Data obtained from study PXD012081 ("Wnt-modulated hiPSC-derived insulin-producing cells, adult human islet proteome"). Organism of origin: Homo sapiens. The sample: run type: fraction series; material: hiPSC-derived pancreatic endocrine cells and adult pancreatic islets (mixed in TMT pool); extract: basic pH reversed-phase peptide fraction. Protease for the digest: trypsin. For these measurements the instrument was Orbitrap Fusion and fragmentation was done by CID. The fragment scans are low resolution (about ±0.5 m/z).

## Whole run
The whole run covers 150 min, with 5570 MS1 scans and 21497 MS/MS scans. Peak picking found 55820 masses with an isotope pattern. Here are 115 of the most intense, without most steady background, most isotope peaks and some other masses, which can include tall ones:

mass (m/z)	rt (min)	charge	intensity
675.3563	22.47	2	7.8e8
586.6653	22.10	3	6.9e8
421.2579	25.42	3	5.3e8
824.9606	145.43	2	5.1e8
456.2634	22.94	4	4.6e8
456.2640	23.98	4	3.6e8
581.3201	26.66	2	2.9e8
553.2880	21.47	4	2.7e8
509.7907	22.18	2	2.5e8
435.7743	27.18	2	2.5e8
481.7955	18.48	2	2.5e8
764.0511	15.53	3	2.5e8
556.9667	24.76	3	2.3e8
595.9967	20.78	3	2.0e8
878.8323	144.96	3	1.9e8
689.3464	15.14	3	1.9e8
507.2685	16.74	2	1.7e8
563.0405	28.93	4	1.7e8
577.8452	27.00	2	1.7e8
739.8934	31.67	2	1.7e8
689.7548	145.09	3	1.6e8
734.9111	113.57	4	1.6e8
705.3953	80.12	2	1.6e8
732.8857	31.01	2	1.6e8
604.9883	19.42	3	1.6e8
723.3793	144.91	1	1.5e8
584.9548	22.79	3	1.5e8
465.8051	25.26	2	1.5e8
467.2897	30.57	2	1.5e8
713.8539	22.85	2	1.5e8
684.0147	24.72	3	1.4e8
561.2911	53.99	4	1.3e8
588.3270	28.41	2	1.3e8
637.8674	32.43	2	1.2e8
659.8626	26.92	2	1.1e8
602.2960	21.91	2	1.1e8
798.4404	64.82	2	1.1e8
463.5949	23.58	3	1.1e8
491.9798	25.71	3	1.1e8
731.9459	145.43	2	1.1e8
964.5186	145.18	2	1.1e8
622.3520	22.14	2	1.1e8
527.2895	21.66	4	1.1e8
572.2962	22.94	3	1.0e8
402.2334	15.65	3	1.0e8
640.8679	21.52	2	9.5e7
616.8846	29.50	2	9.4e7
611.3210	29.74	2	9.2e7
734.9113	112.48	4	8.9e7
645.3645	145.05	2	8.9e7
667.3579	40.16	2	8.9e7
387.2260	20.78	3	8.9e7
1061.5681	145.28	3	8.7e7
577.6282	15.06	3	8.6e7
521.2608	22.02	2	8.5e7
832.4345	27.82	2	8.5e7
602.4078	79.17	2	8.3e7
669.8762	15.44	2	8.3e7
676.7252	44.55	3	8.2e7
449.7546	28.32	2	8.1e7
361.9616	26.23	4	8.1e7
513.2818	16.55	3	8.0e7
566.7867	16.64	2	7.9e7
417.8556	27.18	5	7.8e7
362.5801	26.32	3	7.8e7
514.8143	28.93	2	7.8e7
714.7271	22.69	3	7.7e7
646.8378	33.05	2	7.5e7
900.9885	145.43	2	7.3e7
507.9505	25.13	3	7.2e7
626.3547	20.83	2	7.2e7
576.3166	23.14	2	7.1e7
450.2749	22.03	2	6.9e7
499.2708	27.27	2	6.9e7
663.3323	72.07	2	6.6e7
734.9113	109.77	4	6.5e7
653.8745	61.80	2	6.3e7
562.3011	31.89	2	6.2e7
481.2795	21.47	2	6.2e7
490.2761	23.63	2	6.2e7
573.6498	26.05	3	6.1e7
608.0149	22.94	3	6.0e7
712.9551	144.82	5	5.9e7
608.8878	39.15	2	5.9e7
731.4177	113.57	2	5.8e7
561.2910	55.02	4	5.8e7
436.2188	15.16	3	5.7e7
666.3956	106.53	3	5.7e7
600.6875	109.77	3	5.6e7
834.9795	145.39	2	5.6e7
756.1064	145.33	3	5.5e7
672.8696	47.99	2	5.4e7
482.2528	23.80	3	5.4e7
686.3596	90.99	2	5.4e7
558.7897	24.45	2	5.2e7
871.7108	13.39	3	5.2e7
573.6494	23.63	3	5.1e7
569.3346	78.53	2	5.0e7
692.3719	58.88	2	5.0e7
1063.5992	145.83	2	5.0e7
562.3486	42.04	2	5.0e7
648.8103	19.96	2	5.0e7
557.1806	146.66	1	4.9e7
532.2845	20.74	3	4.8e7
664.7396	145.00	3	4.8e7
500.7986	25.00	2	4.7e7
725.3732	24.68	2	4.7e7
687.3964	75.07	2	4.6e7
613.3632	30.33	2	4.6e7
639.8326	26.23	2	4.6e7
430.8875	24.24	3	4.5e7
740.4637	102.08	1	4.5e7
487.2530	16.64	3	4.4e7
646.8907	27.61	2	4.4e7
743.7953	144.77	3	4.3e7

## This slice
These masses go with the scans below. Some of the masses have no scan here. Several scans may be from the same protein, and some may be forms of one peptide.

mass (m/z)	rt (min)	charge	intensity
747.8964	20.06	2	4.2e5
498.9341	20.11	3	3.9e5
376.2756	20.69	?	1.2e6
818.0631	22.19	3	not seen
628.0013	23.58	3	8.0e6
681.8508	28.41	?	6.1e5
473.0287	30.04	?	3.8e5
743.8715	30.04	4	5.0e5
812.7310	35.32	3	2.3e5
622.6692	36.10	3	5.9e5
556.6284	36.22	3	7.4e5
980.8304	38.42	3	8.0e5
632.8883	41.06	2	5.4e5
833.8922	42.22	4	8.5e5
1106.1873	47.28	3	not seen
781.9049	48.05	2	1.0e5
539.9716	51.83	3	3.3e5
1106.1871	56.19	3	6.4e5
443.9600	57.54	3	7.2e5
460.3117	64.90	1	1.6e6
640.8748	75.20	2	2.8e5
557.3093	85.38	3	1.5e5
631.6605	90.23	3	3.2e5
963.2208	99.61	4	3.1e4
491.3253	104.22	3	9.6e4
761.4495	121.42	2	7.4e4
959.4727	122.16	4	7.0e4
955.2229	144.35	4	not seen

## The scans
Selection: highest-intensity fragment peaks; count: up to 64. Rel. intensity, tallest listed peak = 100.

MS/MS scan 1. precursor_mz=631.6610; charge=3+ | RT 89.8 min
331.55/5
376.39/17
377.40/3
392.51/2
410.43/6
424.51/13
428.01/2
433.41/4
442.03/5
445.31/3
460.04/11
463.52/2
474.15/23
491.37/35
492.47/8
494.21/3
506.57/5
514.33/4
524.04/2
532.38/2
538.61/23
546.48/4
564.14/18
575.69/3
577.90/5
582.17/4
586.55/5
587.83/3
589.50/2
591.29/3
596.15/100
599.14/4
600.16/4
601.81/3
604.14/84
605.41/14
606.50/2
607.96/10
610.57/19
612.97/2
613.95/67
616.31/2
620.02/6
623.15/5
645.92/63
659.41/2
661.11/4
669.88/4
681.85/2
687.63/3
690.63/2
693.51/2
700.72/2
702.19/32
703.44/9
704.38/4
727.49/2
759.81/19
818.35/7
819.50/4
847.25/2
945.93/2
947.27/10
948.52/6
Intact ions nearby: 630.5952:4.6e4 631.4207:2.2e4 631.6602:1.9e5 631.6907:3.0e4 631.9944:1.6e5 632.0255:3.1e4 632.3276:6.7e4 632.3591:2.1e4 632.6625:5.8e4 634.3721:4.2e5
Best match: (tmt)-M(ox)HM(ox)WVEDVLDK(tmt) (very strong, 99%)
Assigned peaks: 376.39 (y1), 377.40 (y1 iso1), 424.51 (b4^2), 491.37 (y2), 492.47 (y2 iso1), 514.33 (b2), 538.61 (b6^2), 596.15 (b7^2), 604.14 (y3), 607.96 (y8-H2O^2), 661.11 (b3), 702.19 (b9^2), 759.81 (b10^2), 818.35 (y5), 819.50 (y5 iso1), 947.27 (y6)

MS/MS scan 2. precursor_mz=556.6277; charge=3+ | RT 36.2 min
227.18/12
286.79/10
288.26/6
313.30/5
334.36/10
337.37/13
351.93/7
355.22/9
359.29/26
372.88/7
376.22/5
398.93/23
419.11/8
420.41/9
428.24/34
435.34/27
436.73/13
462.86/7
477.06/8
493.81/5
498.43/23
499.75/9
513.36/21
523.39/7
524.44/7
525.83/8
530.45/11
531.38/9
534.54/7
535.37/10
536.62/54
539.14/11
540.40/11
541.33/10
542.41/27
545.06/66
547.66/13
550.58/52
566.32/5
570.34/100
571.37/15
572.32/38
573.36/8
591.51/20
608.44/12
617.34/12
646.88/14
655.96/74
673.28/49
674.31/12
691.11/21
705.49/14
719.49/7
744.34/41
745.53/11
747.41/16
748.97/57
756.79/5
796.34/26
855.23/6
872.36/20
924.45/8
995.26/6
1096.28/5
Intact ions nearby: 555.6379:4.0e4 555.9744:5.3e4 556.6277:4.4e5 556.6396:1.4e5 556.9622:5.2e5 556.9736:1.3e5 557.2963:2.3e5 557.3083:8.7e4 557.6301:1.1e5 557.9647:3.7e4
Best match: (tmt)-EPGGPEQATHFIR (very strong, 99%)
Assigned peaks: 286.79 (y4^2), 288.26 (y2), 337.37 (y5^2), 359.29 (b1), 372.88 (y6^2), 398.93 (b6^2), 428.24 (a2), 435.34 (y3), 436.73 (y7^2), 462.86 (b7^2), 498.43 (b8^2), 513.36 (b3), 550.58 (parent-H2O^3), 570.34 (b4), 571.37 (b4 iso1), 572.32 (y4), 573.36 (y4 iso1), 608.44 (b10-H2O^2), 617.34 (b10^2), 673.28 (y5), 674.31 (y5 iso1), 691.11 (b11^2), 744.34 (y6), 745.53 (y6 iso1), 747.41 (b12^2), 796.34 (b6), 872.36 (y7), 924.45 (b7)

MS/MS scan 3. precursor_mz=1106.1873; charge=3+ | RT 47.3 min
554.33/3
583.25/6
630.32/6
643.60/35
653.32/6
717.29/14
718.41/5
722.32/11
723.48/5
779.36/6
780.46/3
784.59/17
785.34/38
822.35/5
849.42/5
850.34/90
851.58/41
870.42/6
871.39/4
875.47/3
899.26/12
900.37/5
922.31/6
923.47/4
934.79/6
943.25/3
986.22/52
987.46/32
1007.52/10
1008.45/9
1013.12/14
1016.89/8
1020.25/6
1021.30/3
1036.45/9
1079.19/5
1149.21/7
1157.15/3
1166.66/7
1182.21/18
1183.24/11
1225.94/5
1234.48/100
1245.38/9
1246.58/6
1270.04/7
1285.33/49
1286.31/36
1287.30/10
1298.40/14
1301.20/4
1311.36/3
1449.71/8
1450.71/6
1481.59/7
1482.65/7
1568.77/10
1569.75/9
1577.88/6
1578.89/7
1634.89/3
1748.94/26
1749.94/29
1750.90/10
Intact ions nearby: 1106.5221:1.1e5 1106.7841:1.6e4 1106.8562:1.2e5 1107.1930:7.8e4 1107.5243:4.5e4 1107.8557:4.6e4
Best match: (tmt)-GPP(ox)GPAGAP(ox)GPQGFQGNPGEP(ox)GEP(ox)GVSGPM(ox)GPR (very weak, 25%); else (tmt)-GPP(ox)GPAGAP(ox)GPQGFQGNPGEP(ox)GEP(ox)GVSGP(ox)MGPR (very weak, 5%); else (tmt)-GPP(ox)GPAGAP(ox)GPQGFQGNPGEP(ox)GEP(ox)GVSGPMGP(ox)R (very weak, 5%); else anything else (moderate, 65%)
These differ only in where the modification sits.
Assigned peaks for the leading candidate: 554.33 (b4), 630.32 (y6), 643.60 (y13^2), 717.29 (y7), 718.41 (y7 iso1), 722.32 (b6), 723.48 (b6 iso1), 779.36 (b7), 780.46 (b7 iso1), 785.34 (y16^2), 822.35 (a8), 850.34 (b8), 870.42 (y18^2), 986.22 (y10), 1007.52 (b20-H2O^2), 1036.45 (y21^2), 1149.21 (y23^2), 1157.15 (b23-H2O^2), 1234.48 (y25^2), 1245.38 (b12), 1285.33 (y13), 1286.31 (y13 iso1), 1298.40 (y27^2), 1449.71 (b14), 1450.71 (b14 iso1), 1568.77 (y16), 1569.75 (y16 iso1), 1577.88 (b15), 1578.89 (b15 iso1), 1634.89 (b16), 1748.94 (b17), 1749.94 (b17 iso1)

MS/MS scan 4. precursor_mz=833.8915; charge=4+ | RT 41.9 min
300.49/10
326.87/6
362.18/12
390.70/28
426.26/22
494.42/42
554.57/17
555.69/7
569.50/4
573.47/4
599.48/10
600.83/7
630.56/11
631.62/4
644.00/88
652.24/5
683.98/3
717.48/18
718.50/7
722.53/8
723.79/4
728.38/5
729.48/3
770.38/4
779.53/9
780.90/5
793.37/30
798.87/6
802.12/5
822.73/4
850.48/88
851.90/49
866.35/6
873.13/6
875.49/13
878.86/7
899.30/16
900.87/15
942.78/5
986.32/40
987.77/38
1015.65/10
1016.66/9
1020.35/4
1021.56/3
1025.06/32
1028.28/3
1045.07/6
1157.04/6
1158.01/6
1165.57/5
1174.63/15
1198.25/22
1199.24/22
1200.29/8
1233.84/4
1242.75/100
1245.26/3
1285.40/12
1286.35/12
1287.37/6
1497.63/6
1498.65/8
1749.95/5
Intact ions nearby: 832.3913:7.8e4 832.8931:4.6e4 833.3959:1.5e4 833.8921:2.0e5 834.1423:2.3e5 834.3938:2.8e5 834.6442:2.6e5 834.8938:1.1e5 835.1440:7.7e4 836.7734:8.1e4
Best match: (tmt)-GPP(ox)GPAGAP(ox)GPQGFQGNP(ox)GEP(ox)GEP(ox)GVSGP(ox)MGPR (very weak, 25%); else (tmt)-GP(ox)PGPAGAP(ox)GPQGFQGNP(ox)GEP(ox)GEP(ox)GVSGPM(ox)GPR (very weak, 10%); else anything else (moderate, 65%)
These differ only in where the modification sits.
Assigned peaks for the leading candidate: 554.57 (b4), 555.69 (b4 iso1), 573.47 (y5), 630.56 (y6), 631.62 (y6 iso1), 717.48 (y7), 718.50 (y7 iso1), 722.53 (b6), 779.53 (b7), 942.78 (y19^2), 986.32 (y10), 1015.65 (b20-H2O^2), 1157.04 (y23^2), 1285.40 (y13), 1286.35 (y13 iso1)

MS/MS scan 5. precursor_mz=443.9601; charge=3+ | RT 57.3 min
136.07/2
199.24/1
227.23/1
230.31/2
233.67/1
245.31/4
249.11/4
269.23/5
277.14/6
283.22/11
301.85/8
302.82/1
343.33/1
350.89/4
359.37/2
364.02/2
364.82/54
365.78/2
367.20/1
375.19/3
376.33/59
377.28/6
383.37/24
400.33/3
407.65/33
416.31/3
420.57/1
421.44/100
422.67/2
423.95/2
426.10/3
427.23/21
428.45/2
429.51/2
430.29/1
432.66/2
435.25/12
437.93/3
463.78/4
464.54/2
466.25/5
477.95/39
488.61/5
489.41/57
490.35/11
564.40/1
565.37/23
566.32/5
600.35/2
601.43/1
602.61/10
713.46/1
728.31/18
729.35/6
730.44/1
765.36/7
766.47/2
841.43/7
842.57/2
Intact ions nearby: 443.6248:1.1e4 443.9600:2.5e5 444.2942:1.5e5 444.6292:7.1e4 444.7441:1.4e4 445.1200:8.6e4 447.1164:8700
Best match: (tmt)-HVVYILK(tmt) (weak, 50%); else (tmt)-HVVYLLK(tmt) (weak, 50%)
These differ only by I and L, which have the same mass.
Assigned peaks for the leading candidate: 245.31 (y2^2), 283.22 (b3^2), 301.85 (y3^2), 364.82 (b4^2), 376.33 (y1), 377.28 (y1 iso1), 383.37 (y4^2), 421.44 (b5^2), 466.25 (b2), 477.95 (b6^2), 489.41 (y2), 490.35 (y2 iso1), 565.37 (b3), 566.32 (b3 iso1), 602.61 (y3), 728.31 (b4), 729.35 (b4 iso1), 765.36 (y4), 766.47 (y4 iso1), 841.43 (b5), 842.57 (b5 iso1)

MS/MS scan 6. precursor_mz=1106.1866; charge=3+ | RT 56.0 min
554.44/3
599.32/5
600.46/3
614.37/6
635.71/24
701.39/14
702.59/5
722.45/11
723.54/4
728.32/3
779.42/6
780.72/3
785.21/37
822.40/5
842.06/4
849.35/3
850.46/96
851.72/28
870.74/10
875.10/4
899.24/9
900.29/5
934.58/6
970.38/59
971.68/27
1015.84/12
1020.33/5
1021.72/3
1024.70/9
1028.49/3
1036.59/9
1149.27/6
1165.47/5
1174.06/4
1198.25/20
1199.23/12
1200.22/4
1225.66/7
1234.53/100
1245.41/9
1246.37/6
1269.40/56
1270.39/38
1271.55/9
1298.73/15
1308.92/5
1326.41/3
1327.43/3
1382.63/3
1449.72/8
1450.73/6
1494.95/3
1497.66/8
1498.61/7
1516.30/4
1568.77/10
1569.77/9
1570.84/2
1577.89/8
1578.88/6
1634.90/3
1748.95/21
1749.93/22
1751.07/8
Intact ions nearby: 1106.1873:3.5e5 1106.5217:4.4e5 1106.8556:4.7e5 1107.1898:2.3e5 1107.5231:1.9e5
Best match: (tmt)-GPP(ox)GPAGAP(ox)GPQGFQGNP(ox)GEP(ox)GEP(ox)GVSGPMGPR (very weak, 35%); else anything else (moderate, 65%)
Assigned peaks: 554.44 (b4), 614.37 (y6), 635.71 (y13^2), 701.39 (y7), 702.59 (y7 iso1), 722.45 (b6), 723.54 (b6 iso1), 728.32 (y15^2), 779.42 (b7), 785.21 (y16^2), 842.06 (y17^2), 850.46 (b8), 870.74 (y18^2), 875.10 (b17^2), 934.58 (y19^2), 970.38 (y10), 1024.70 (b20^2), 1036.59 (y21^2), 1149.27 (y23^2), 1174.06 (b23^2), 1234.53 (y25^2), 1269.40 (y13 or y26^2), 1308.92 (b26^2), 1449.72 (b14), 1450.73 (b14 iso1), 1494.95 (b30^2), 1568.77 (y16), 1569.77 (y16 iso1), 1577.89 (b15), 1578.88 (b15 iso1), 1634.90 (b16), 1748.95 (b17), 1749.93 (b17 iso1)

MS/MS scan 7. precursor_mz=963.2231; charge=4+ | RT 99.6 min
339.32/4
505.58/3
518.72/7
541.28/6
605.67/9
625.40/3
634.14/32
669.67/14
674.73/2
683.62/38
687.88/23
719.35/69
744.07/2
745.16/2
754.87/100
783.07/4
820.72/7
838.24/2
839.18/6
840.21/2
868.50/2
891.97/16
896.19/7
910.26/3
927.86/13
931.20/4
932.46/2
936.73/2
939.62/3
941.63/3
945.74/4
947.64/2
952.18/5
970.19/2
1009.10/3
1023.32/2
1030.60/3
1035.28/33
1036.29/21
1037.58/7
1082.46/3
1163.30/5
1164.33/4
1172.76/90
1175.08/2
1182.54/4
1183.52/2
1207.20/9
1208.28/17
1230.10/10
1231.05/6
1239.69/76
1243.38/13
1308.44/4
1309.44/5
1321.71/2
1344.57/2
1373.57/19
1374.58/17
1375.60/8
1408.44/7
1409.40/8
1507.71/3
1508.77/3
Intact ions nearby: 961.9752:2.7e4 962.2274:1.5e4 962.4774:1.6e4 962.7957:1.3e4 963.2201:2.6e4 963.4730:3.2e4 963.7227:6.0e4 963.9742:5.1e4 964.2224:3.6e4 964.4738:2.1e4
Best match: (tmt)-HQQEQEAEGVAAPADPEM(ox)VTLPLQPSSTM(ox)GQVGR (strong, 90%)
Assigned peaks: 339.32 (a1), 605.67 (b8^2), 634.14 (b9^2), 683.62 (b10^2), 719.35 (b11^2), 744.07 (y14^2), 1009.10 (b17^2), 1030.60 (y19^2), 1035.28 (y10), 1036.29 (y10 iso1), 1082.46 (b18^2), 1182.54 (b20^2), 1230.10 (b21-H2O^2), 1243.38 (y24^2), 1373.57 (y13), 1374.58 (y13 iso1), 1408.44 (b24^2), 1507.71 (b12), 1508.77 (b12 iso1)

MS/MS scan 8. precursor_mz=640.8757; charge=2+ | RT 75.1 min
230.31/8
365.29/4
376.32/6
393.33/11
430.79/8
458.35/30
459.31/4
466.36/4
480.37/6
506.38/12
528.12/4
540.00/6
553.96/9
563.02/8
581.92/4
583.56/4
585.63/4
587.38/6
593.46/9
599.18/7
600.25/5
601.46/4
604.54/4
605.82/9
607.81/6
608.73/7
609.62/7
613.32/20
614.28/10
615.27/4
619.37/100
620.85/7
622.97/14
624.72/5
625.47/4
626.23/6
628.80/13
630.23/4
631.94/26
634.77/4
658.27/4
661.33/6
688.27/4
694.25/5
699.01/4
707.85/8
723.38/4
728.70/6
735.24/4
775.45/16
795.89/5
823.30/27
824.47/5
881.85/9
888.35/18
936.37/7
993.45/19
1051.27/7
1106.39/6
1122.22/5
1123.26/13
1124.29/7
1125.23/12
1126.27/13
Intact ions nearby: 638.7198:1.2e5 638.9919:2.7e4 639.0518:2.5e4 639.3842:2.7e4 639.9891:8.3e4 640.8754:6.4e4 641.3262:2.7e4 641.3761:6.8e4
Best match: (tmt)-YISTELGIR (very strong, 99%)
Assigned peaks: 365.29 (a1), 393.33 (b1), 458.35 (y4), 459.31 (y4 iso1), 506.38 (b2), 587.38 (y5), 593.46 (b3), 631.94 (parent-H2O^2), 775.45 (y7), 823.30 (b5), 824.47 (b5 iso1), 888.35 (y8), 993.45 (b7)

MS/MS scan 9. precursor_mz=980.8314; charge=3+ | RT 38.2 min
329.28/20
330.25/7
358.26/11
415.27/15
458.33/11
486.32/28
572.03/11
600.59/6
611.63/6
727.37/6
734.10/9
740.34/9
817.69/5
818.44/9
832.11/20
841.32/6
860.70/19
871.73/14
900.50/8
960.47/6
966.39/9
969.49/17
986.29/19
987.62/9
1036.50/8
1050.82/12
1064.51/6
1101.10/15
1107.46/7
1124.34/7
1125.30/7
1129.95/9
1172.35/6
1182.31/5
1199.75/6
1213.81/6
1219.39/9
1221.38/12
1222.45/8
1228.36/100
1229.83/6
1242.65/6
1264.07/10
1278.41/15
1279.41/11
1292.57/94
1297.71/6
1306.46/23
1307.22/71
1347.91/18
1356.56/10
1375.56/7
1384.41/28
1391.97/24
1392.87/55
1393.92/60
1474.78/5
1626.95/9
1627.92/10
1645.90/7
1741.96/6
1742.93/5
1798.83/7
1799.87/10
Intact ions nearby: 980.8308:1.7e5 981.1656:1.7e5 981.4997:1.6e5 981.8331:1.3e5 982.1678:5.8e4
Best match: (tmt)-QGAP(ox)GASGDRGPP(ox)GPVGPP(ox)GLTGPAGEPGR (moderate, 70%); else anything else (very weak, 30%)
Assigned peaks: 329.28 (y3), 358.26 (b1), 415.27 (b2), 458.33 (y4 or a3), 486.32 (b3), 572.03 (b10^2), 600.59 (b11^2), 611.63 (y13^2), 727.37 (b6), 734.10 (b14^2), 740.34 (y8), 832.11 (b16^2), 841.32 (y9), 860.70 (b17^2), 871.73 (y19^2), 1050.82 (b21^2), 1064.51 (y23^2), 1101.10 (b22^2), 1129.95 (b23^2), 1199.75 (b11), 1213.81 (b25^2), 1219.39 (y27-H2O^2), 1228.36 (y27^2), 1264.07 (y28^2), 1292.57 (y29^2), 1297.71 (b27-H2O^2), 1306.46 (b27^2), 1392.87 (b13-NH3), 1393.92 (b13-NH3 iso1), 1474.78 (y16), 1645.90 (b16-NH3), 1741.96 (y19), 1742.93 (y19 iso1), 1799.87 (b18-NH3)

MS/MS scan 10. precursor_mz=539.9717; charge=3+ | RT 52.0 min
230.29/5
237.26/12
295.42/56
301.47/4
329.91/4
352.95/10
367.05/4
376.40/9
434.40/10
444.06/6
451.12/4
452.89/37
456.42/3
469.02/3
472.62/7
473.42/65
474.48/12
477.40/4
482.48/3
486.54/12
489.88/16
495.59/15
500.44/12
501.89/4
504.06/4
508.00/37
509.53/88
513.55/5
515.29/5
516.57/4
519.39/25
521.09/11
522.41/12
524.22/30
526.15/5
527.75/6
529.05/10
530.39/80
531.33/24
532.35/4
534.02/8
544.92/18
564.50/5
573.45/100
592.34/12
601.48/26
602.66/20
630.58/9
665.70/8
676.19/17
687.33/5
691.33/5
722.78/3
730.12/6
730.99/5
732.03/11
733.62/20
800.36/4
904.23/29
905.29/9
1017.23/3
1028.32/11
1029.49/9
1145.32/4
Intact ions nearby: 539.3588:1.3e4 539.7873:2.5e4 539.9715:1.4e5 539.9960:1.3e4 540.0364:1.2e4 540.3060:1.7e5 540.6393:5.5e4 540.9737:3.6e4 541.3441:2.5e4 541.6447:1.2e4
Best match: (tmt)-GFP(ox)GQDGLAGPK(tmt) (moderate, 70%); else anything else (very weak, 30%)
Assigned peaks: 237.26 (y2^2), 301.47 (y4^2), 376.40 (y1), 434.40 (b2), 452.89 (b7^2), 456.42 (y2-NH3), 473.42 (y2), 474.48 (y2 iso1), 500.44 (b8-H2O^2), 508.00 (y8^2), 509.53 (b8^2), 519.39 (a3), 530.39 (y3), 531.33 (y3 iso1), 544.92 (b9^2), 564.50 (b10-H2O^2), 573.45 (b10^2), 601.48 (y4)

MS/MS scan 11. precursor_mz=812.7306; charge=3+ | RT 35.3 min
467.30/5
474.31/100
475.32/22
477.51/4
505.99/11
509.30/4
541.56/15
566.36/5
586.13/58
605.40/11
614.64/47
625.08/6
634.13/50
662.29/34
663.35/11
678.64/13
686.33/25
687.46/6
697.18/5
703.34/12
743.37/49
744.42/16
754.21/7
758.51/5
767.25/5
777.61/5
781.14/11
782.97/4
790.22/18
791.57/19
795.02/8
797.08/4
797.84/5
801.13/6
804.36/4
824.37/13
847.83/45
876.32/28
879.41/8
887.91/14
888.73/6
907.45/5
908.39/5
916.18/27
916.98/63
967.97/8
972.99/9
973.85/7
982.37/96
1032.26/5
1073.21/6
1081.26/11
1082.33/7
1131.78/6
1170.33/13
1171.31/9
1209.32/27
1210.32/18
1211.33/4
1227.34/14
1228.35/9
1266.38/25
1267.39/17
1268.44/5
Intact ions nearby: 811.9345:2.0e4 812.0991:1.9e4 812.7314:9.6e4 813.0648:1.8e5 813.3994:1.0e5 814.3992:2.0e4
Best match: (tmt)-GASGP(ox)AGPP(ox)GAQGPP(ox)GLQGMP(ox)GER (very weak, 35%); else anything else (moderate, 65%)
Assigned peaks: 474.31 (y4), 475.32 (y4 iso1), 586.13 (y11^2), 614.64 (y12^2), 634.13 (b13^2), 662.29 (y6), 663.35 (y6 iso1), 678.64 (y13^2), 686.33 (b6), 687.46 (b6 iso1), 743.37 (b7), 744.42 (b7 iso1), 767.25 (b16^2), 790.22 (y7), 824.37 (b17^2), 847.83 (y17^2), 876.32 (y18^2), 887.91 (b18^2), 907.45 (b19-H2O^2), 916.18 (b19^2), 967.97 (y20^2), 972.99 (b20-H2O^2), 982.37 (b20^2), 1073.21 (y10), 1081.26 (b11), 1082.33 (b11 iso1), 1170.33 (y11), 1171.31 (y11 iso1), 1227.34 (y12), 1228.35 (y12 iso1), 1266.38 (b13), 1267.39 (b13 iso1)

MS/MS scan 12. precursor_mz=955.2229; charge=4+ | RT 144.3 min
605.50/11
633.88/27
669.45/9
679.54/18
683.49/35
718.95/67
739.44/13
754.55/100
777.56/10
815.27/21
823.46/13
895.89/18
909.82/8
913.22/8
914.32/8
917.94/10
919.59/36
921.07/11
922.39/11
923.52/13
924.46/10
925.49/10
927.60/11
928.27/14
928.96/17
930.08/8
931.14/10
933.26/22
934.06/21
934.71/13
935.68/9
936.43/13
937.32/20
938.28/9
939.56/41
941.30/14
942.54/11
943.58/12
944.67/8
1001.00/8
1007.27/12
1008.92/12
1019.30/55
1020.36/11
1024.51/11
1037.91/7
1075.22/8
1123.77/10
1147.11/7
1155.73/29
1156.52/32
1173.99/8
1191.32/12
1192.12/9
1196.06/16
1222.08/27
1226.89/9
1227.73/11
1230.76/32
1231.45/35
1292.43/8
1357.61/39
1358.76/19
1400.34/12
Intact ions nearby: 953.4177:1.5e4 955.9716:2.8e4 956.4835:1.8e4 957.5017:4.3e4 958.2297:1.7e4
Relative to scan 7, this peptide measures about 32.00 Da lighter. Recurring here: that scan's b9^2, b10^2, b11^2 and b17^2.
Best match: (tmt)-HQQEQEAEGVAAPADPEMVTLPLQPSSTMGQVGR (strong, 90%)
Assigned peaks: 633.88 (b9^2), 679.54 (y13^2), 683.49 (b10^2), 718.95 (b11^2), 754.55 (b12^2), 895.89 (b15^2), 922.39 (y9), 1008.92 (b17^2), 1019.30 (y10), 1020.36 (y10 iso1), 1147.11 (y22-H2O^2), 1156.52 (y22^2), 1231.45 (b21^2), 1357.61 (y13), 1358.76 (y13 iso1), 1400.34 (b24^2)

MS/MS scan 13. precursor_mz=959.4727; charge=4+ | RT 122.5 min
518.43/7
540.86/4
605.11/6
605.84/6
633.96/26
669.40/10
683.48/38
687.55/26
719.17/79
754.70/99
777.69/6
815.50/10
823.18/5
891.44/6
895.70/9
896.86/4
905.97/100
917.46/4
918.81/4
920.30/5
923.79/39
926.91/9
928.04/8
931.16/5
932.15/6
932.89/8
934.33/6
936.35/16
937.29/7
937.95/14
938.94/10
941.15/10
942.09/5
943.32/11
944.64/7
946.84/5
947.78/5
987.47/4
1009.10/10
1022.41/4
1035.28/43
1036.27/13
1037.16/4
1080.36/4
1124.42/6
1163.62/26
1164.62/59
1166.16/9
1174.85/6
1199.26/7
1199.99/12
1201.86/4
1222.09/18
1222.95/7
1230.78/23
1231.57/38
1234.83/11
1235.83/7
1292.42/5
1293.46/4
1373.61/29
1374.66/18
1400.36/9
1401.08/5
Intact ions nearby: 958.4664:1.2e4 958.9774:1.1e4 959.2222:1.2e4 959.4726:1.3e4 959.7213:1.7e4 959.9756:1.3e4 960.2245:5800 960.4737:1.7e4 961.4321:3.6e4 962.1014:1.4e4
Best match: (tmt)-HQQEQEAEGVAAPADPEMVTLPLQPSSTM(ox)GQVGR with an M+1 precursor (strong, 85%); else anything else (very weak, 15%)
Assigned peaks: 540.86 (b7^2), 633.96 (b9^2), 683.48 (b10^2), 687.55 (y13^2), 719.17 (b11^2), 754.70 (b12^2), 895.70 (b15^2), 920.30 (y9-H2O), 1009.10 (b17^2), 1022.41 (y19^2), 1035.28 (y10), 1036.27 (y10 iso1), 1080.36 (b7), 1163.62 (y11), 1199.99 (y23^2), 1222.09 (b21-H2O^2), 1231.57 (b21^2), 1234.83 (y24^2), 1373.61 (y13), 1374.66 (y13 iso1), 1400.36 (b24^2)

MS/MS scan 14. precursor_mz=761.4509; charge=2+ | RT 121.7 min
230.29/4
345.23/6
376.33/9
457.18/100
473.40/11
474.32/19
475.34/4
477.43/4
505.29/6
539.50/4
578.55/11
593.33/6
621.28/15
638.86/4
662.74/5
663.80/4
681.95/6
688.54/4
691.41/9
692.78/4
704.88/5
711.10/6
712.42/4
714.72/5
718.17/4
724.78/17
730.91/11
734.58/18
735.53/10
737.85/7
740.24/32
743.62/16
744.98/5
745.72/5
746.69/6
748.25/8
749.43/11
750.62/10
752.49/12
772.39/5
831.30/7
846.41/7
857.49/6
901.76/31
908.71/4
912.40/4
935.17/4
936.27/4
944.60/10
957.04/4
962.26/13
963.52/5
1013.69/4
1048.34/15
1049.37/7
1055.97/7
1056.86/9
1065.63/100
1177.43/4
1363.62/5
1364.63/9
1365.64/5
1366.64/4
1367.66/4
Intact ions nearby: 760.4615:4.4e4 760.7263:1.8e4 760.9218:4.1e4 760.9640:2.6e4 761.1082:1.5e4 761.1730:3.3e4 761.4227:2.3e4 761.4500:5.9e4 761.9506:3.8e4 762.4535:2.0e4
Best match: (tmt)-DEFPLLTTK(tmt) (very strong, 99%)
Assigned peaks: 345.23 (b1), 376.33 (y1), 474.32 (b2), 475.34 (b2 iso1), 477.43 (y2), 578.55 (y3), 593.33 (a3), 621.28 (b3), 691.41 (y4), 752.49 (parent-H2O^2), 831.30 (b5), 901.76 (y6), 944.60 (b6)

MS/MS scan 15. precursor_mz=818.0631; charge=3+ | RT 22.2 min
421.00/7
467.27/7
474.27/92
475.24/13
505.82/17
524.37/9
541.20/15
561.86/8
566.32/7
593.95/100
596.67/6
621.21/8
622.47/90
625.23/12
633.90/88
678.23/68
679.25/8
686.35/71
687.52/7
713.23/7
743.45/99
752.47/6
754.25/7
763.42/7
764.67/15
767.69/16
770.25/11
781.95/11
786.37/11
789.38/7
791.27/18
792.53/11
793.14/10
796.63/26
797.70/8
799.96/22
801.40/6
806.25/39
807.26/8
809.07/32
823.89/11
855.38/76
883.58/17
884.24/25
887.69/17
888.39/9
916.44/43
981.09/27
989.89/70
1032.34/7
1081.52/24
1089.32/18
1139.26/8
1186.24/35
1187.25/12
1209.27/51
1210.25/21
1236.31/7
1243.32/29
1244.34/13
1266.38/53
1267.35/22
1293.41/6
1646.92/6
Best match: (tmt)-GASGP(ox)AGPP(ox)GAQGPP(ox)GLQGM(ox)P(ox)GER (very weak, 35%); else anything else (moderate, 65%)
Assigned peaks: 474.27 (y4), 475.24 (y4 iso1), 505.82 (b10^2), 541.20 (b11^2), 593.95 (y11^2), 621.21 (y5), 622.47 (y12^2), 633.90 (b13^2), 678.23 (y6), 679.25 (y6 iso1), 686.35 (b6 or y13^2), 743.45 (b7), 767.69 (b16^2), 789.38 (y7-NH3), 806.25 (y7), 807.26 (y7 iso1), 823.89 (b17^2), 855.38 (y17^2), 884.24 (y18^2), 887.69 (b18^2), 916.44 (b19^2), 981.09 (b20-H2O^2), 989.89 (b20^2), 1081.52 (b11), 1089.32 (y10), 1139.26 (b23^2), 1186.24 (y11), 1187.25 (y11 iso1), 1209.27 (b12), 1210.25 (b12 iso1), 1243.32 (y12), 1244.34 (y12 iso1), 1266.38 (b13), 1267.35 (b13 iso1), 1646.92 (b17)

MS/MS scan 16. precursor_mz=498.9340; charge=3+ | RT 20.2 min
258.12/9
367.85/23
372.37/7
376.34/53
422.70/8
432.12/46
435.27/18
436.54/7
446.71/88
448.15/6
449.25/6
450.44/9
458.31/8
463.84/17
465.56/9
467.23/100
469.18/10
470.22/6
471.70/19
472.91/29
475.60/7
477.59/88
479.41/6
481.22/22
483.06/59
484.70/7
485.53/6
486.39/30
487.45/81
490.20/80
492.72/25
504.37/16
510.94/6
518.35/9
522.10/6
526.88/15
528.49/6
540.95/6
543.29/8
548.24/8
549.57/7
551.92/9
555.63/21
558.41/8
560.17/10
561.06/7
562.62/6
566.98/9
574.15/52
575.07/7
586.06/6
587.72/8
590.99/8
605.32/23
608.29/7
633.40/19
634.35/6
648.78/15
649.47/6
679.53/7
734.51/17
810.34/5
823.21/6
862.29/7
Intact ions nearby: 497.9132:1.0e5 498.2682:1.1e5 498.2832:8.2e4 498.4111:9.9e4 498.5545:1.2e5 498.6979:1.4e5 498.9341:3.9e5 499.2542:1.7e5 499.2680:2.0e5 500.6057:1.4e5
Best match: (tmt)-DIM(ox)EQEQK(tmt) (very strong, 99%)
Assigned peaks: 367.85 (b4^2), 376.34 (y1), 422.70 (b5-H2O^2), 432.12 (b5^2), 458.31 (b2), 486.39 (y2-H2O), 487.45 (b6-H2O^2), 504.37 (y2), 566.98 (y7-H2O^2), 605.32 (b3), 633.40 (y3), 634.35 (y3 iso1), 734.51 (b4)

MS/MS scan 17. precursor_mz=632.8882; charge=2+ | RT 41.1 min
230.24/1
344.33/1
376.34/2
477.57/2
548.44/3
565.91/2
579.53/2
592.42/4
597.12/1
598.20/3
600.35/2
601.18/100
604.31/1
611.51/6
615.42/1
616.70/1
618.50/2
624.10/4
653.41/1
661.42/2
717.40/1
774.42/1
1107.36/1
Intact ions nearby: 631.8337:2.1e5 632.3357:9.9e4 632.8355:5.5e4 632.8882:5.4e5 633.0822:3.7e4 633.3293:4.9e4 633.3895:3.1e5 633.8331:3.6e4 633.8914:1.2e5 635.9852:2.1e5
Best match: (tmt)-NM(ox)LLATK(tmt) (strong, 90%)
Assigned peaks: 376.34 (y1), 548.44 (y3), 624.10 (parent-H2O^2), 717.40 (b4)

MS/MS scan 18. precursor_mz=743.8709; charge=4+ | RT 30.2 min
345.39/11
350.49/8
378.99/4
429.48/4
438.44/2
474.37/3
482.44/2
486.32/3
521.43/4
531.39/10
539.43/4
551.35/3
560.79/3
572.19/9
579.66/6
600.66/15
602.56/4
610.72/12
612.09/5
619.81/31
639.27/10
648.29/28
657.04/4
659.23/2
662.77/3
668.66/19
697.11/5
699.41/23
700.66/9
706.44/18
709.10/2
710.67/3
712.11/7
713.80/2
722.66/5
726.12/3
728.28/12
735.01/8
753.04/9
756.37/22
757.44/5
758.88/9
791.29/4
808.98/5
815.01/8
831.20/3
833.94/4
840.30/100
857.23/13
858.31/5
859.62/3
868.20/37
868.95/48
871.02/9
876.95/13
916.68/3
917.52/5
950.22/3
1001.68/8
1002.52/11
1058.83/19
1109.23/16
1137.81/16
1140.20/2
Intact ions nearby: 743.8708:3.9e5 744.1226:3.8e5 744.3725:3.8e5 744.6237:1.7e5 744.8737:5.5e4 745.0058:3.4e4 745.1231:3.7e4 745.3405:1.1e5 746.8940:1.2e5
Best match: (tmt)-QGAP(ox)GASGDRGP(ox)P(ox)GPVGPP(ox)GLTGPAGEP(ox)GR (weak, 50%); else (tmt)-QGAP(ox)GASGDRGPP(ox)GP(ox)VGPP(ox)GLTGPAGEP(ox)GR (very weak, 15%); else anything else (very weak, 35%)
These differ only in where the modification sits.
Assigned peaks for the leading candidate: 345.39 (y3), 350.49 (y7^2), 474.37 (y4), 486.32 (b3), 531.39 (y5), 572.19 (b10^2), 600.66 (b11^2), 619.81 (y13^2), 639.27 (b5-NH3), 699.41 (y7), 756.37 (y8), 757.44 (y8 iso1), 840.30 (b16^2), 857.23 (y9), 858.31 (y9 iso1), 868.20 (b17^2), 1058.83 (b21^2), 1109.23 (b22^2), 1137.81 (b23^2)

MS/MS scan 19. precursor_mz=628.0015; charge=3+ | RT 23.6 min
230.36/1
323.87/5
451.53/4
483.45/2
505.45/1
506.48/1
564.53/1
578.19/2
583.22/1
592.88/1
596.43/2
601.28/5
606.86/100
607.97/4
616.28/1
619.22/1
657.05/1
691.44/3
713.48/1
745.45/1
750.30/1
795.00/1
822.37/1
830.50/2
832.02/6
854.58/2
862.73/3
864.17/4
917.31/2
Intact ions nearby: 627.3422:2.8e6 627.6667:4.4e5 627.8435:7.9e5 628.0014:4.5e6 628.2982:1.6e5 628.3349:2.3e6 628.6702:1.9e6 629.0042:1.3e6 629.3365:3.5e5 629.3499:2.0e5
Best match: (tmt)-YLGQPEM(ox)GDK(tmt)NR (strong, 90%)
Assigned peaks: 323.87 (y3^2), 483.45 (y6^2), 691.44 (b4), 854.58 (b11^2)

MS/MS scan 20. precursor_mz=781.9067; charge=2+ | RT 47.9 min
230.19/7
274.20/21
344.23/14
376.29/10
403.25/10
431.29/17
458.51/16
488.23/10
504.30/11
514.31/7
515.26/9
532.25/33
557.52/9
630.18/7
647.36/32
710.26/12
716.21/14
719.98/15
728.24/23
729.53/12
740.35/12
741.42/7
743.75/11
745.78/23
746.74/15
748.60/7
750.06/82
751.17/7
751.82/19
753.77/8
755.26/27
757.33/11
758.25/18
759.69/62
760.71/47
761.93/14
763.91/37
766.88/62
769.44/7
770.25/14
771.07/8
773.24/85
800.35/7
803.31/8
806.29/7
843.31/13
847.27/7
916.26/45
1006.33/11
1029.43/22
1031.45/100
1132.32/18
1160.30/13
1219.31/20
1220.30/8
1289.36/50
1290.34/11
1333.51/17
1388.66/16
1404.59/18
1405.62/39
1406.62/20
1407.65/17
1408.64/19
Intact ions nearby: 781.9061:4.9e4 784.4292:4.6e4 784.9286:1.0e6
Best match: (tmt)-NSTPSAELMEVR (very strong, 99%)
Assigned peaks: 274.20 (y2), 344.23 (b1), 403.25 (y3 or a2), 431.29 (b2), 504.30 (a3), 514.31 (b3-H2O), 515.26 (b3-NH3), 532.25 (b3), 630.18 (y5-NH3), 647.36 (y5), 716.21 (b5), 758.25 (y6-H2O), 769.44 (b6-H2O), 770.25 (b6-NH3), 771.07 (b6-NH3 iso1), 773.24 (parent-H2O^2), 847.27 (y7), 916.26 (b7), 1029.43 (b8), 1031.45 (y9), 1132.32 (y10), 1160.30 (b9), 1219.31 (y11), 1220.30 (y11 iso1), 1289.36 (b10), 1290.34 (b10 iso1), 1388.66 (b11)

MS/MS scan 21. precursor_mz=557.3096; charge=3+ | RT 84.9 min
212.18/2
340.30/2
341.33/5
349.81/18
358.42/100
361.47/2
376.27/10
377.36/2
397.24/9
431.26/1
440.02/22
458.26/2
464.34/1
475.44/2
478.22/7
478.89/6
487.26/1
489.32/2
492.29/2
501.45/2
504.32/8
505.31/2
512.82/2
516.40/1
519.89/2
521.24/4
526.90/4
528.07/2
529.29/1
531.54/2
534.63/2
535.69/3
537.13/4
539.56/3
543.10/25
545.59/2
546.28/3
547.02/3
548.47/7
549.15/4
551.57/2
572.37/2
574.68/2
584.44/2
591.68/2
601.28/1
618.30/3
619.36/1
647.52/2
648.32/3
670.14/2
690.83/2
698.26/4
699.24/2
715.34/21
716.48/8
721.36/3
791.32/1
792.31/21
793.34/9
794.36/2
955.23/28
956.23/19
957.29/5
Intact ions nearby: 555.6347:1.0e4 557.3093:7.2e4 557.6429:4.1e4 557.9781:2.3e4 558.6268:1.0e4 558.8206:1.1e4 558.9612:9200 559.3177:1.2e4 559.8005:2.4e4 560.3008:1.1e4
Best match: (tmt)-LC(cam)AFAYPNQK(tmt) (very strong, 99%)
Assigned peaks: 358.42 (y4^2), 376.27 (y1), 377.36 (y1 iso1), 440.02 (y5^2), 478.22 (b6^2), 504.32 (y2), 505.31 (y2 iso1), 526.90 (b7^2), 546.28 (a3), 618.30 (y3), 619.36 (y3 iso1), 715.34 (y4), 716.48 (y4 iso1), 721.36 (b4), 792.31 (b5), 793.34 (b5 iso1)

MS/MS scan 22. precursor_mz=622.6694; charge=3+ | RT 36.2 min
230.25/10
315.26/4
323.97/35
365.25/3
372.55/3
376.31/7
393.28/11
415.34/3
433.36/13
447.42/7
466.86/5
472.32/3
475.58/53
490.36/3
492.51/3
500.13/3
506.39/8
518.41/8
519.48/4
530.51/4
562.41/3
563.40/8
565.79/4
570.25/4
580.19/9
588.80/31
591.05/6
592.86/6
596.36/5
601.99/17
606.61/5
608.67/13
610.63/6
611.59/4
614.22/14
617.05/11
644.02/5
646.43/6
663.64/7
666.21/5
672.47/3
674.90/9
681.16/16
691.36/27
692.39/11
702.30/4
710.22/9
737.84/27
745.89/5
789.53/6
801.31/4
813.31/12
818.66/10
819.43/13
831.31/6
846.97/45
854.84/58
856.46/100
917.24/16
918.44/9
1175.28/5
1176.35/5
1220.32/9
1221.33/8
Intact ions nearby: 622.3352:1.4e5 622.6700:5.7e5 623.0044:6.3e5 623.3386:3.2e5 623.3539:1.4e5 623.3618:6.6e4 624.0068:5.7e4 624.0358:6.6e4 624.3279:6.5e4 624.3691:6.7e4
Relative to scan 19, the neutral mass is about 16.00 Da lighter. Shared peaks include scan 19's b4 and y3^2. Shifted by that mass, divided by the ion's charge: that scan's y6^2 to 475.58.
Best match: (tmt)-YLGQPEMGDK(tmt)NR (very strong, 99%)
Assigned peaks: 323.97 (y3^2), 365.25 (a1), 393.28 (b1), 475.58 (y6^2), 506.39 (b2), 563.40 (b3), 588.80 (y8^2), 601.99 (b9-H2O^2), 617.05 (parent-H2O^3), 646.43 (y3), 681.16 (y10^2), 691.36 (b4), 692.39 (b4 iso1), 737.84 (y11^2), 789.53 (b10^2), 818.66 (y5), 917.24 (b6), 1220.32 (b9), 1221.33 (b9 iso1)

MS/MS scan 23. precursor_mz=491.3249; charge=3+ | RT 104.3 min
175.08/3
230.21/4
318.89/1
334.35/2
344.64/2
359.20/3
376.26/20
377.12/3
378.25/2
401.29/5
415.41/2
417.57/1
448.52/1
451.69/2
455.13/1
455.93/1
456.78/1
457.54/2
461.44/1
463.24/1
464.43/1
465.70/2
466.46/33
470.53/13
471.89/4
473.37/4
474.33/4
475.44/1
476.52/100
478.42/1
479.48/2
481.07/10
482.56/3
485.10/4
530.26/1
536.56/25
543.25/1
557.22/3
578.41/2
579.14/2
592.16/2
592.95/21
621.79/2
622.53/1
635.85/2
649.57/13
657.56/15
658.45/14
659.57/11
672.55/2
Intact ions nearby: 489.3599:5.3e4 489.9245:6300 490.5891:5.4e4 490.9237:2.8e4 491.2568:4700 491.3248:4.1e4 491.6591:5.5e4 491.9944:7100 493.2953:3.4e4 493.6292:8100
Best match: (tmt)-EK(tmt)LLELIR (weak, 45%); else (tmt)-LIK(tmt)EELIR (very weak, 35%); else (tmt)-EK(tmt)ILEIIR (very weak, 15%)
Assigned peaks for the leading candidate: 175.08 (y1), 359.20 (b1), 401.29 (y3), 471.89 (b4^2), 536.56 (b5^2), 592.95 (b6^2), 649.57 (b7^2)

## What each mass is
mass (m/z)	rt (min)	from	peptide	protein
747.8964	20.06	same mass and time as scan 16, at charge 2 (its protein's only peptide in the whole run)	(tmt)-DIM(ox)EQEQK(tmt)	CAMSAP2 (rests on one peptide)
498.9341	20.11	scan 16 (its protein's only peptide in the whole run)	(tmt)-DIM(ox)EQEQK(tmt)	CAMSAP2 (rests on one peptide)
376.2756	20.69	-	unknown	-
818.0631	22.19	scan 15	(tmt)-GASGP(ox)AGPP(ox)GAQGPP(ox)GLQGM(ox)P(ox)GER (only a guess)	COL2A1, if the peptide is right
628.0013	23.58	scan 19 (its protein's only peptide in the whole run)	(tmt)-YLGQPEM(ox)GDK(tmt)NR	MED18 (rests on one peptide)
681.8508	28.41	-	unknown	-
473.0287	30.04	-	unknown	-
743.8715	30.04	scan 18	(tmt)-QGAP(ox)GASGDRGP(ox)P(ox)GPVGPP(ox)GLTGPAGEP(ox)GR (uncertain)	COL2A1, if the peptide is right
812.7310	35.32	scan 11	(tmt)-GASGP(ox)AGPP(ox)GAQGPP(ox)GLQGMP(ox)GER (only a guess)	COL2A1, if the peptide is right
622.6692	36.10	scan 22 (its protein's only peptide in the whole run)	(tmt)-YLGQPEMGDK(tmt)NR	MED18 (rests on one peptide)
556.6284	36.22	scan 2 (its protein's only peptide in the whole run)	(tmt)-EPGGPEQATHFIR	NPR2 (rests on one peptide)
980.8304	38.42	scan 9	(tmt)-QGAP(ox)GASGDRGPP(ox)GPVGPP(ox)GLTGPAGEPGR (uncertain)	COL2A1, if the peptide is right
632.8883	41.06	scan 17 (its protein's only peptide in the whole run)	(tmt)-NM(ox)LLATK(tmt)	TFAP2A (or a close relative) (rests on one peptide)
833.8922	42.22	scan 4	(tmt)-GPP(ox)GPAGAP(ox)GPQGFQGNP(ox)GEP(ox)GEP(ox)GVSGP(ox)MGPR (only a guess)	COL2A1, if the peptide is right
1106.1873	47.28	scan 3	(tmt)-GPP(ox)GPAGAP(ox)GPQGFQGNPGEP(ox)GEP(ox)GVSGPM(ox)GPR (only a guess)	COL2A1, if the peptide is right
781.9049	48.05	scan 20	(tmt)-NSTPSAELMEVR	NBEA
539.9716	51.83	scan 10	(tmt)-GFP(ox)GQDGLAGPK(tmt) (uncertain)	COL2A1, if the peptide is right
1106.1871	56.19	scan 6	(tmt)-GPP(ox)GPAGAP(ox)GPQGFQGNP(ox)GEP(ox)GEP(ox)GVSGPMGPR (only a guess)	COL2A1, if the peptide is right
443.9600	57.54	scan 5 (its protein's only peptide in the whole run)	(tmt)-HVVYILK(tmt) (I or L uncertain)	ADAM30 (or a close relative) (rests on one peptide)
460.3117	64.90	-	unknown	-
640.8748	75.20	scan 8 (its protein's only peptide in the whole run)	(tmt)-YISTELGIR	CHPF (rests on one peptide)
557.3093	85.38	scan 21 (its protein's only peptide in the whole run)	(tmt)-LC(cam)AFAYPNQK(tmt)	DPPA4 (rests on one peptide)
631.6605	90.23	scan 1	(tmt)-M(ox)HM(ox)WVEDVLDK(tmt)	PCYOX1
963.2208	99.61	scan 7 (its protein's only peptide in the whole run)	(tmt)-HQQEQEAEGVAAPADPEM(ox)VTLPLQPSSTM(ox)GQVGR	BAK1 (rests on one peptide)
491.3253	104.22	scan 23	(tmt)-EK(tmt)LLELIR (only a guess)	USP9X (or a close relative), if the peptide is right
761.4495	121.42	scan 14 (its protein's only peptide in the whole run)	(tmt)-DEFPLLTTK(tmt)	TYMS (rests on one peptide)
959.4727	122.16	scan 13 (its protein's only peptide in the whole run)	(tmt)-HQQEQEAEGVAAPADPEMVTLPLQPSSTM(ox)GQVGR with an M+1 precursor	BAK1 (rests on one peptide)
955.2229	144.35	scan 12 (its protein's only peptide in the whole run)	(tmt)-HQQEQEAEGVAAPADPEMVTLPLQPSSTMGQVGR	BAK1 (rests on one peptide)